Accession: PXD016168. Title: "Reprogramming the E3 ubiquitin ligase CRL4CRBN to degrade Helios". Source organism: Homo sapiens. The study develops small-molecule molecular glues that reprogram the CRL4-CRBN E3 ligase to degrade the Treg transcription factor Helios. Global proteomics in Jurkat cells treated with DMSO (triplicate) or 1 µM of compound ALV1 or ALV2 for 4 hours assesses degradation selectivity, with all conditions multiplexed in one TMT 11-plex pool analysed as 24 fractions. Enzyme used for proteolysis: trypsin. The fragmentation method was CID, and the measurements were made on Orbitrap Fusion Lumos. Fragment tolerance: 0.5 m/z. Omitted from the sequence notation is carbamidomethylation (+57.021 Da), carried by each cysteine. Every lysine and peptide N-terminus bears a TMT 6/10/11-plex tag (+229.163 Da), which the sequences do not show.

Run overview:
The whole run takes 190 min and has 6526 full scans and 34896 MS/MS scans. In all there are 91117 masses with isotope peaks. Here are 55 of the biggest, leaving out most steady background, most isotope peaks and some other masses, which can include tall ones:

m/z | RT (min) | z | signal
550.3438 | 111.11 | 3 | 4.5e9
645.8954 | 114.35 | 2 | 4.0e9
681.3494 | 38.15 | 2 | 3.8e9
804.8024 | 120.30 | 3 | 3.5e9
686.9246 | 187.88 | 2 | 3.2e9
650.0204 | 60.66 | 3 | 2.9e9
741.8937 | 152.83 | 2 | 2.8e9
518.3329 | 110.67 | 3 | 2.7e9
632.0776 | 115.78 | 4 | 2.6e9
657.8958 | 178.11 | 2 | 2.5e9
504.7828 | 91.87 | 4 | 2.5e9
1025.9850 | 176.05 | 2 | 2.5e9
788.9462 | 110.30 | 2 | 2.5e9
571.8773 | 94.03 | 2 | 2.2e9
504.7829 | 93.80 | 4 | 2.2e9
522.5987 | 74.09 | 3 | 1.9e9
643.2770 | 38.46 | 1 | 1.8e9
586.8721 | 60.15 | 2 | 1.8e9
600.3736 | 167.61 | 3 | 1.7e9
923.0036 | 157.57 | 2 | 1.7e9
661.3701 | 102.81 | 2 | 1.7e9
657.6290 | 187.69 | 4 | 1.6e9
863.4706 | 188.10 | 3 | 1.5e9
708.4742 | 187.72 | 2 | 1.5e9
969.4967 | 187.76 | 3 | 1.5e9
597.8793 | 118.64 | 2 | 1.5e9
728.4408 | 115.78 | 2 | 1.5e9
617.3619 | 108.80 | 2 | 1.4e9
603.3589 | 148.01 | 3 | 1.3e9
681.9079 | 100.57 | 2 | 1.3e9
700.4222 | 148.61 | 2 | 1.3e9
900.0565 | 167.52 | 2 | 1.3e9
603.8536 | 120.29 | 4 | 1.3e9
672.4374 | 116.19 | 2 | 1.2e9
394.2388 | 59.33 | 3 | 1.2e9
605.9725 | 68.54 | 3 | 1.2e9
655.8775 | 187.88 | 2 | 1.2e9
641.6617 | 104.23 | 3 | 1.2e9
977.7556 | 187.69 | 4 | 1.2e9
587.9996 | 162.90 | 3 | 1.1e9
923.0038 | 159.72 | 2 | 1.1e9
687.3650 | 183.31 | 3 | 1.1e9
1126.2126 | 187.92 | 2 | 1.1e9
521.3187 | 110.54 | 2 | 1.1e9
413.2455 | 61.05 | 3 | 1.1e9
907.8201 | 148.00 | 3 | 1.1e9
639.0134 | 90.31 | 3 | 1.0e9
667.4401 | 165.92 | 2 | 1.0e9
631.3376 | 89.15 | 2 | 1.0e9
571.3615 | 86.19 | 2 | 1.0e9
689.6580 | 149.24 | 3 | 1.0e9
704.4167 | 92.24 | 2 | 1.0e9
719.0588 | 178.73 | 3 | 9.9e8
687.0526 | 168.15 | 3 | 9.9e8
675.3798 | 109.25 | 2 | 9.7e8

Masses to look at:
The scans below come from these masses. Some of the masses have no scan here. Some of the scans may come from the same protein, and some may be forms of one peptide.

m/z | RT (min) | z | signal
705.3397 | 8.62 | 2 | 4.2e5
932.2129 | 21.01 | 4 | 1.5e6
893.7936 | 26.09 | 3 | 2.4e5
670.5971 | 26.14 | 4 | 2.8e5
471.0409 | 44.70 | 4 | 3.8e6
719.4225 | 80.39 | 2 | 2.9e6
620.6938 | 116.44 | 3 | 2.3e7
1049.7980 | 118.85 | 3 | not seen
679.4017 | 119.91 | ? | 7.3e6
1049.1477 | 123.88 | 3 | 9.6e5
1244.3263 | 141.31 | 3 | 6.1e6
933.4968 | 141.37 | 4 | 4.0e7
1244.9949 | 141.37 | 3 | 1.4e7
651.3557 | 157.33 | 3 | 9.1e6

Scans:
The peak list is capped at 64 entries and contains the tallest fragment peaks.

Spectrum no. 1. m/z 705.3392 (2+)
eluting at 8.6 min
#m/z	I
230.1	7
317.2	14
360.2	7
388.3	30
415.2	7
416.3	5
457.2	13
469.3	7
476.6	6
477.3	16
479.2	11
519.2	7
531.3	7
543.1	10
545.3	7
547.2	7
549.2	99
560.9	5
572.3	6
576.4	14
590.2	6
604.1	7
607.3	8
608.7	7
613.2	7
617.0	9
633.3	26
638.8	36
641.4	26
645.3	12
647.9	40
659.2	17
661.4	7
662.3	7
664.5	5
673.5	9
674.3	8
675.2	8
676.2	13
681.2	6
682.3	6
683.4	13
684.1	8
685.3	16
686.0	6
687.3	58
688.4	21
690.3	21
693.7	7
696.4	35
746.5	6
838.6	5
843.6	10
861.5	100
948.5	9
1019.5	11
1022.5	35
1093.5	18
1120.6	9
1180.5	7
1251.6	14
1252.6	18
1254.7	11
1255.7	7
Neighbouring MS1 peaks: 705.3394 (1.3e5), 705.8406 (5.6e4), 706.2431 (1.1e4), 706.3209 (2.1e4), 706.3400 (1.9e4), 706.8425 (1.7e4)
Potential peptides: {"SAPSSSDSATRD": "firm"}
From: Serine/threonine-protein phosphatase 6 regulatory subunit 1 (PPP6R1, Q9UPN7)
Fragment ions:
b1: 317.2
a2: 360.2
b2: 388.3
a3: 457.2
y5-H2O: 531.3
y11++: 547.2
y5: 549.2
b4: 572.3
b11++: 638.8
b5-H2O: 641.4
b5: 659.2
parent-H2O++: 696.4
b6: 746.5
b7: 861.5
b8: 948.5
b9: 1019.5
y10: 1022.5
y11: 1093.5
b10: 1120.6

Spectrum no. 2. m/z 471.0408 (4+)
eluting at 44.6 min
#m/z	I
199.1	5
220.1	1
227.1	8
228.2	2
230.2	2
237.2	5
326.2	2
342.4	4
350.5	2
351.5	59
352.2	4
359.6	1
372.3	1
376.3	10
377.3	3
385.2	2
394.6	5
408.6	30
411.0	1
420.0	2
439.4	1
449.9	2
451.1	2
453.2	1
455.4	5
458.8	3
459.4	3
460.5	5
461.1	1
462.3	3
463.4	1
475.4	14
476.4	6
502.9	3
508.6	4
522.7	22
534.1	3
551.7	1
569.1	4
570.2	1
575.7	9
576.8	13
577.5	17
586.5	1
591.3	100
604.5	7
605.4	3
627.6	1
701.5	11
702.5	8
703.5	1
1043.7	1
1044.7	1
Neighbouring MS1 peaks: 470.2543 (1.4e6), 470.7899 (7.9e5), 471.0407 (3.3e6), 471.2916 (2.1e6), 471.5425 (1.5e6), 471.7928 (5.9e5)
Potential peptides: {"IKDEVHPEVK": "firm"}
From: Uncharacterized protein C8orf76 (C8orf76, Q96K31)
Fragment ions:
y1: 376.3
y1 13C: 377.3
b3++: 408.6
y6-H2O++: 460.5
y2: 475.4
y2 13C: 476.4
b5++: 522.7
y7++: 534.1
y8++ or b6++: 591.3
y3: 604.5
y3 13C: 605.4
y4: 701.5
b5: 1043.7

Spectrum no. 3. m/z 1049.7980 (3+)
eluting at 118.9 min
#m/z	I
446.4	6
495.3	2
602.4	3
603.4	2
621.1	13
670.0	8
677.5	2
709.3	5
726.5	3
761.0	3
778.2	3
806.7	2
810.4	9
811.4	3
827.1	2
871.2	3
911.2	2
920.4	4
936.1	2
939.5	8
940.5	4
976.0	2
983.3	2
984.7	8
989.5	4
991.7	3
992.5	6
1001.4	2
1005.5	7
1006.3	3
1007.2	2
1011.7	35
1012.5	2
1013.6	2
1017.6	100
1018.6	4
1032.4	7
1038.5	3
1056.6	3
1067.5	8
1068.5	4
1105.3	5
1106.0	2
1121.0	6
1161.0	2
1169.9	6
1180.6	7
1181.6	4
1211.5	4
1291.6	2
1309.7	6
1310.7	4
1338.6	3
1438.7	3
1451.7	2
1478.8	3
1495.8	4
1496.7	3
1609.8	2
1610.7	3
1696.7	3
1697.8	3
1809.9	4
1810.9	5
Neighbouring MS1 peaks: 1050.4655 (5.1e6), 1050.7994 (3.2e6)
Potential peptides: {"RFSS[Phospho]SDFSDLSNGEELQETCSSSLR": "tentative", "RFS[Phospho]SSDFSDLSNGEELQETCSSSLR": "speculative", "RFSSS[Phospho]DFSDLSNGEELQETCSSSLR": "speculative"}
From: Nuclear autoantigen Sp-100 (SP100, P23497)
Fragment ions, taking the likeliest candidate:
b6-H3PO4++: 446.4
b3-H2O: 602.4
b9-H3PO4++: 621.1
b9++: 670.0
y6: 709.3
b10++: 726.5
b12-H3PO4++: 778.2
y7: 810.4
y7 13C: 811.4
b14-H3PO4++: 871.2
y8: 939.5
y8 13C: 940.5
b15++: 984.7
b6: 989.5
parent-H3PO4+++: 1017.6
b7-H3PO4: 1038.5
y9: 1067.5
y9 13C: 1068.5
y10: 1180.6
y10 13C: 1181.6
y11: 1309.7
y11 13C: 1310.7
b9: 1338.6
y12: 1438.7
b10: 1451.7
y13: 1495.8
y13 13C: 1496.7
y14: 1609.8
y14 13C: 1610.7
y15: 1696.7
y15 13C: 1697.8
y16: 1809.9

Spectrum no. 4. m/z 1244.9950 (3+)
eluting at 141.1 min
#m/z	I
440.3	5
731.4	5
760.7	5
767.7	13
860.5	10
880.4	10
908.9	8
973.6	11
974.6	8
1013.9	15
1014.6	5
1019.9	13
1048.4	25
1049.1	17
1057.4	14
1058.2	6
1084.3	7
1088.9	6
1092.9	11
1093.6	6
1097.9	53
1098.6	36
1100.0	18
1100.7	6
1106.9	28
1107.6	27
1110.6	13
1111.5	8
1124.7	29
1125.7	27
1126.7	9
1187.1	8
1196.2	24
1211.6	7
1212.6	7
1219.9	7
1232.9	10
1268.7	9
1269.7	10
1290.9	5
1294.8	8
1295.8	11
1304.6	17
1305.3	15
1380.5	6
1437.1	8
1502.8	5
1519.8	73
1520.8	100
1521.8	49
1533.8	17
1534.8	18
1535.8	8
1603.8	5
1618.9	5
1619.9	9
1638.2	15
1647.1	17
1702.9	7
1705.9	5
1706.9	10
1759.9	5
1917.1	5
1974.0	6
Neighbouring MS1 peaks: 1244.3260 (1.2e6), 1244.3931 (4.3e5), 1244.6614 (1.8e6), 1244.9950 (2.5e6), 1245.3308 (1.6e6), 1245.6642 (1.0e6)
Potential peptides: {"VSGEEELHTGPPAPQ[Deamidated]GPLSVPQGLPTQSLASPPAR isolated at M+1": "fair", "VSGEEELHTGPPAPQGPLSVPQGLPTQSLASPPAR isolated at M+2": "speculative", "VSGEEELHTGPPAPQGPLSVPQ[Deamidated]GLPTQSLASPPAR isolated at M+1": "speculative"}
From: Serine/threonine-protein phosphatase 6 regulatory subunit 1 (PPP6R1, Q9UPN7)
Fragment ions, taking the likeliest candidate:
y4: 440.3
b5: 731.4
y15++: 760.7
b13++: 767.7
b6: 860.5
b15++: 880.4
b16++: 908.9
b7: 973.6
b7 13C: 974.6
b18++: 1013.9
b19++: 1057.4
b8-NH3: 1093.6
b20-H2O++: 1097.9
y22++: 1100.0
b8: 1110.6
b8 13C: 1111.5
y11: 1124.7
b9: 1211.6
y25++: 1232.9
b10: 1268.7
y13: 1294.8
b24-H2O++: 1295.8
b24++: 1304.6
y28++: 1380.5
y29++: 1437.1
y15: 1519.8
b13: 1533.8
b13 13C: 1534.8
y16: 1618.9
b31++: 1647.1
y17: 1705.9
b15: 1759.9

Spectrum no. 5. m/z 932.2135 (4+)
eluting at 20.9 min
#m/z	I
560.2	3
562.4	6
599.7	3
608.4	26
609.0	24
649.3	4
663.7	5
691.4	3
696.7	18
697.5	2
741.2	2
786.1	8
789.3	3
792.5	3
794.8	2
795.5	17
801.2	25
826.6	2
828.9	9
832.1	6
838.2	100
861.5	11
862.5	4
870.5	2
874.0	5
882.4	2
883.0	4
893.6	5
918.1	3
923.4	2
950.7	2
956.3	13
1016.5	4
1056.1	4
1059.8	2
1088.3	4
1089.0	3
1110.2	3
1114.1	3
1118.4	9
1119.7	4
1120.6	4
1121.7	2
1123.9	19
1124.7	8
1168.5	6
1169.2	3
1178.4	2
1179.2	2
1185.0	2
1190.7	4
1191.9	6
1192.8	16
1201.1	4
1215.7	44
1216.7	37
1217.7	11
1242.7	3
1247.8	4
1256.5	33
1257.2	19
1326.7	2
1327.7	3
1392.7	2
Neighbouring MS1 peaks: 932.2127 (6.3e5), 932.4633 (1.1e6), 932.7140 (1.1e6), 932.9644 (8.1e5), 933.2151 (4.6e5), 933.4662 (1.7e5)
Potential peptides: {"SAPSSSDSATRDPSTSVPASGAHQPPQTTEGEK": "firm"}
From: Serine/threonine-protein phosphatase 6 regulatory subunit 1 (PPP6R1, Q9UPN7)
Fragment ions:
y3: 562.4
y9++: 608.4
y4: 691.4
b12++: 696.7
y5: 792.5
b23+++: 795.5
b24+++: 838.2
b7: 861.5
b7 13C: 862.5
y6: 893.6
y26+++: 956.3
y20++: 1119.7
b22++: 1123.9
y9: 1215.7
y9 13C: 1216.7
b24++: 1256.5

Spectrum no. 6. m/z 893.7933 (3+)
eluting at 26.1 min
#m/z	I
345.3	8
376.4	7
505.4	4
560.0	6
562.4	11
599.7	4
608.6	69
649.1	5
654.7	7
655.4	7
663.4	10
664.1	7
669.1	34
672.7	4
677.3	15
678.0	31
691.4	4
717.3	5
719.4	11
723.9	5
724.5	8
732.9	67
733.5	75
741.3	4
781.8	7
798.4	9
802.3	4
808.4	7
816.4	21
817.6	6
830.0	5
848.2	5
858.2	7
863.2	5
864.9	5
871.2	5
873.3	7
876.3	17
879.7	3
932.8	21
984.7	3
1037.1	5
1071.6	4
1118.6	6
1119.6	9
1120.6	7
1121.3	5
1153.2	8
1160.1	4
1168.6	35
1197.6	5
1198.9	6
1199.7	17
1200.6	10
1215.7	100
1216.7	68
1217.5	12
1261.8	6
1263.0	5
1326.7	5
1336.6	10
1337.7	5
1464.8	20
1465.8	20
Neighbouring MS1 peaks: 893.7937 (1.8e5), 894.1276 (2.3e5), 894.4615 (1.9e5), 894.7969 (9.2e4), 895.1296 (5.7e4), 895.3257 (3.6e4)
Relative to scan 5, this peptide measures about 1046.47 Da lighter. Recurring here: scan 5's y3, y4, y9, y9++ and y20++. Shifted by that mass, divided by the ion's charge: scan 5's b24++ to 732.9 (b13++ here).
Potential peptides: {"DPSTSVPASGAHQPPQTTEGEK": "firm"}
From: Serine/threonine-protein phosphatase 6 regulatory subunit 1 (PPP6R1, Q9UPN7)
Fragment ions:
b1: 345.3
y1: 376.4
y2: 505.4
y3: 562.4
y9++: 608.6
b12++: 669.1
y4: 691.4
b5: 717.3
b13-H2O++: 723.9
b13++: 732.9
b6-H2O: 798.4
b6: 816.4
b6 13C: 817.6
b15++: 830.0
y16++: 932.8
b8: 984.7
b9: 1071.6
y8: 1118.6
y20++: 1119.6
y9-H2O: 1197.6
b11: 1199.7
b11 13C: 1200.6
y9: 1215.7
y9 13C: 1216.7
y10-NH3: 1326.7
b12: 1336.6
b12 13C: 1337.7
b13: 1464.8
b13 13C: 1465.8

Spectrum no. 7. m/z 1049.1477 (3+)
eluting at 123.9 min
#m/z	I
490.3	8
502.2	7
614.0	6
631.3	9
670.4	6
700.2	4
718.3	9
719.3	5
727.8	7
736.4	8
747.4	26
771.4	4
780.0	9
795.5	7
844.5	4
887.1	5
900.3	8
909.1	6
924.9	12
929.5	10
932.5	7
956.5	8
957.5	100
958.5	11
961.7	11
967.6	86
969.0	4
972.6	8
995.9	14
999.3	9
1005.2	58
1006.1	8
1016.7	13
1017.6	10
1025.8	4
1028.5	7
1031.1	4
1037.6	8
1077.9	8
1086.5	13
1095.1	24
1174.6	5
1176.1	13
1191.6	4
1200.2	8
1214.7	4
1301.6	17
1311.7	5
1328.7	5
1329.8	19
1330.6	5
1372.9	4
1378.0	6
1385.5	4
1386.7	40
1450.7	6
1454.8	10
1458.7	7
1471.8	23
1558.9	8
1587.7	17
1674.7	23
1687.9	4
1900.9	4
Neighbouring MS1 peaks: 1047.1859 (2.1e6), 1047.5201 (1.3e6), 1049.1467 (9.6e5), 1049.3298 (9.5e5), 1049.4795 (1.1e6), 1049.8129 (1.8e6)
Potential peptides: {"EMPCPLPCDEESPEAELHNHGIQIN": "firm"}
From: Nuclear autoantigen Sp-100 (SP100, P23497)
Fragment ions:
b2: 490.3
y13++: 736.4
b4: 747.4
y14++: 780.0
y7: 795.5
y16++: 909.1
b22+++: 924.9
a6: 929.5
y8: 932.5
b6: 957.5
b6 13C: 958.5
b23+++: 967.6
b24+++: 1005.2
y9-NH3: 1028.5
y19++: 1095.1
y10: 1174.6
b18++: 1176.1
y21++: 1200.2
b8: 1214.7
b20++ or a9: 1301.6
b9-H2O: 1311.7
y23++: 1328.7
b9: 1329.8
b9 13C: 1330.6
b22++: 1386.7
b23++: 1450.7
y13-NH3: 1454.8
b10: 1458.7
y13: 1471.8
y14: 1558.9
b11: 1587.7
b12: 1674.7
y15: 1687.9
b14: 1900.9

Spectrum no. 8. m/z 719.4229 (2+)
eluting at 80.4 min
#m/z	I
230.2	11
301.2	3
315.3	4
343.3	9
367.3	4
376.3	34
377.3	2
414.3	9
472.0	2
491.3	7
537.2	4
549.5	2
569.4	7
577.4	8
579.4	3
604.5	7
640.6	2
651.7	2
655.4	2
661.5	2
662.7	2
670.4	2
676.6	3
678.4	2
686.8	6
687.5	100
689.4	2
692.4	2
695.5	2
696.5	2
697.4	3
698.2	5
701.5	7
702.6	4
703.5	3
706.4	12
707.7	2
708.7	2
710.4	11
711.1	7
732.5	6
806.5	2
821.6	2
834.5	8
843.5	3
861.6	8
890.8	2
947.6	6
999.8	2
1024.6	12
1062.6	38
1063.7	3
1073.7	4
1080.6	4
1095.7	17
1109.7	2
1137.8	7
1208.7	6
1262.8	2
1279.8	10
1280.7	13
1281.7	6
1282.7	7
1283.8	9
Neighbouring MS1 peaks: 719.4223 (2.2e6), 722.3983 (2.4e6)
Potential peptides: {"LAYEQLDK": "firm"}
From: Rho family-interacting cell polarization regulator 2 (RIPOR2, Q9Y4F9)
Fragment ions:
a1: 315.3
b1: 343.3
y1: 376.3
y1 13C: 377.3
b2: 414.3
y2: 491.3
a3: 549.5
b3: 577.4
y3: 604.5
b4: 706.4
parent-H2O++: 710.4
y4: 732.5
b5: 834.5
y5-H2O: 843.5
y5: 861.6
b6: 947.6
y6: 1024.6
b7: 1062.6
b7 13C: 1063.7
y7: 1095.7

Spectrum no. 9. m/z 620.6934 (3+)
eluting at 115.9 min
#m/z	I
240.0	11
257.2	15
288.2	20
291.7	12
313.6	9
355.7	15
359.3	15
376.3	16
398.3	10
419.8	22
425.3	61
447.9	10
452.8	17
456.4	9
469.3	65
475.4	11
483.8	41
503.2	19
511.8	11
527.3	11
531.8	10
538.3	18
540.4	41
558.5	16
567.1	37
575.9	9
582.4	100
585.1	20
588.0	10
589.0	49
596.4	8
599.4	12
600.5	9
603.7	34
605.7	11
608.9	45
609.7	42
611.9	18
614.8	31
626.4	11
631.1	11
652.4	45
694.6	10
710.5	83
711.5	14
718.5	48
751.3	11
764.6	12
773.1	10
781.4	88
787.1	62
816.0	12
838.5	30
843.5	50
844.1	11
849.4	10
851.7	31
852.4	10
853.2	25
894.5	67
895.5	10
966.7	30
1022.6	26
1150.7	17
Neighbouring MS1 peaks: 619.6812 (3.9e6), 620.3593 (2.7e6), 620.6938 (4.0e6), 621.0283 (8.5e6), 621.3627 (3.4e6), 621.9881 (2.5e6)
Potential peptides: {"PAALQQQLENIHLR": "firm"}
From: COMM domain-containing protein 10 (COMMD10, Q9Y6G5)
Fragment ions:
y2: 288.2
b2: 398.3
y3: 425.3
y7++: 447.9
b3: 469.3
b7++: 483.8
y8++: 511.8
y4: 538.3
b8++: 540.4
y9++: 575.9
b4: 582.4
parent-H2O+++: 614.8
y5: 652.4
b5: 710.5
b5 13C: 711.5
b11++: 718.5
y6: 781.4
b12++: 787.1
b6: 838.5
b13++: 843.5
y7: 894.5
y7 13C: 895.5
b7: 966.7
y8: 1022.6
y9: 1150.7

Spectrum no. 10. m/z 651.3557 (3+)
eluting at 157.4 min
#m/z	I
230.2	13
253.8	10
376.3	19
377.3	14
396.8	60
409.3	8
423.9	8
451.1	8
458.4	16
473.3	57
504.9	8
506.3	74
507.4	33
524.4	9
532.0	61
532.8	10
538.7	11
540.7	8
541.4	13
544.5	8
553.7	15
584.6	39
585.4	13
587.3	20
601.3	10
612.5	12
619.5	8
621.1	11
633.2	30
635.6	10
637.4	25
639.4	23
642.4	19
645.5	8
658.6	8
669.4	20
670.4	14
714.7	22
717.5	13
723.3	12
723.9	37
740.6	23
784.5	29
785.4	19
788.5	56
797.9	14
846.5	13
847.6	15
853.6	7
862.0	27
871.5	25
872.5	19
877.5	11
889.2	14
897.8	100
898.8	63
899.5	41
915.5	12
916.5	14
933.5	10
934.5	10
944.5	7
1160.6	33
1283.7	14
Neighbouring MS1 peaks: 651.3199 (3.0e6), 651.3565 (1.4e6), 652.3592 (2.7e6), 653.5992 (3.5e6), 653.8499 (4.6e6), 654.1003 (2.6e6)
Potential peptides: {"FFLFCSEYRPK": "firm"}
From: Nuclear autoantigen Sp-100 (SP100, P23497) (or a close relative)
Fragment ions:
y1: 376.3
y4++: 396.8
y2: 473.3
y6++: 504.9
b2-H2O: 506.3
b2-H2O 13C: 507.4
b2: 524.4
y7++: 584.6
b3-H2O: 619.5
b3: 637.4
parent-H2O+++: 645.5
y8++: 658.6
b9++: 740.6
b4: 784.5
y10++: 788.5
b5: 944.5
b7: 1160.6

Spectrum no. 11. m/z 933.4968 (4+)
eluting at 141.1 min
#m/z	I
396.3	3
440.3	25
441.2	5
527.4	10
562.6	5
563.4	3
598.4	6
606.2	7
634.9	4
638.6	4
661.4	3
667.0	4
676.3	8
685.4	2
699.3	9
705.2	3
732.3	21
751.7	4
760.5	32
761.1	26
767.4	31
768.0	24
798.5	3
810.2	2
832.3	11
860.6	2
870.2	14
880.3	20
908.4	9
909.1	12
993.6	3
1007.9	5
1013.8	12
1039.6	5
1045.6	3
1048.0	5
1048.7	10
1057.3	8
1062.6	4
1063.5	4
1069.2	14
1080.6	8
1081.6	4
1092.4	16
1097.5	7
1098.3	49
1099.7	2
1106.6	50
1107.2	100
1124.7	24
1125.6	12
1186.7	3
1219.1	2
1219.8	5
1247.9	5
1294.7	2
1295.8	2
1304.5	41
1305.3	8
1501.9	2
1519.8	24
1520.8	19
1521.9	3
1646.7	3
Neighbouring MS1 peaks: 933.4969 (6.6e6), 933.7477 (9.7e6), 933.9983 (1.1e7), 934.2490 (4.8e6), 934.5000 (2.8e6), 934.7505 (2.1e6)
Potential peptides: {"VSGEEELHTGPPAPQGPLSVPQGLPTQSLASPPAR": "firm"}
From: Serine/threonine-protein phosphatase 6 regulatory subunit 1 (PPP6R1, Q9UPN7)
Fragment ions:
y4: 440.3
y4 13C: 441.2
y5: 527.4
y6: 598.4
b10++: 634.9
b12++: 732.3
y15++: 760.5
b13++: 767.4
y8: 798.5
y16++: 810.2
b6: 860.6
b15++: 880.3
b16++ or y9-H2O: 908.4
b18++: 1013.8
b19-H2O++: 1048.0
b19++: 1057.3
y22++: 1099.7
b20++: 1106.6
y11: 1124.7
y11 13C: 1125.6
b22++: 1219.1
b23++: 1247.9
y13: 1294.7
y13 13C: 1295.8
b24++: 1304.5
y15: 1519.8
y15 13C: 1520.8
b31++: 1646.7

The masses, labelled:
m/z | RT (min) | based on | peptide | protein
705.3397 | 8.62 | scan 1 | SAPSSSDSATRD | PPP6R1
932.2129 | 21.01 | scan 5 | SAPSSSDSATRDPSTSVPASGAHQPPQTTEGEK | PPP6R1
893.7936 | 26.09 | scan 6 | DPSTSVPASGAHQPPQTTEGEK | PPP6R1
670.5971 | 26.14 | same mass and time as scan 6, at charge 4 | DPSTSVPASGAHQPPQTTEGEK | PPP6R1
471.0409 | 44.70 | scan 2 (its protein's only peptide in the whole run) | IKDEVHPEVK | C8orf76 (rests on one peptide)
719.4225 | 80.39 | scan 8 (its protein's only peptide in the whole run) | LAYEQLDK | RIPOR2 (rests on one peptide)
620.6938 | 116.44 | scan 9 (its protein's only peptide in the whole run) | PAALQQQLENIHLR | COMMD10 (rests on one peptide)
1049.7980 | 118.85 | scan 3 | RFSS[Phospho]SDFSDLSNGEELQETCSSSLR (site uncertain) | SP100
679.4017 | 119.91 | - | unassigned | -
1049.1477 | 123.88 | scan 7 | EMPCPLPCDEESPEAELHNHGIQIN | SP100
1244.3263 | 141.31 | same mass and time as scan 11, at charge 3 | VSGEEELHTGPPAPQGPLSVPQGLPTQSLASPPAR | PPP6R1
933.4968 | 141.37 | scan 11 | VSGEEELHTGPPAPQGPLSVPQGLPTQSLASPPAR | PPP6R1
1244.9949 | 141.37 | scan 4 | VSGEEELHTGPPAPQ[Deamidated]GPLSVPQGLPTQSLASPPAR isolated at M+1 (uncertain) | PPP6R1
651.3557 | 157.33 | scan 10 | FFLFCSEYRPK | SP100 (or a close relative)

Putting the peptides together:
- Scans 1, 4, 5, 6 and 11: 4 peptides of Serine/threonine-protein phosphatase 6 regulatory subunit 1 (PPP6R1, Q9UPN7). These scans cover residues 729-763 and 813-845 of its 881 residues.
- Scans 3, 7 and 10: 3 peptides of Nuclear autoantigen Sp-100 (SP100, P23497). These scans cover residues 263-287, 449-473 and 776-786 of its 879 residues. 1 of the peptides could also come from a close relative.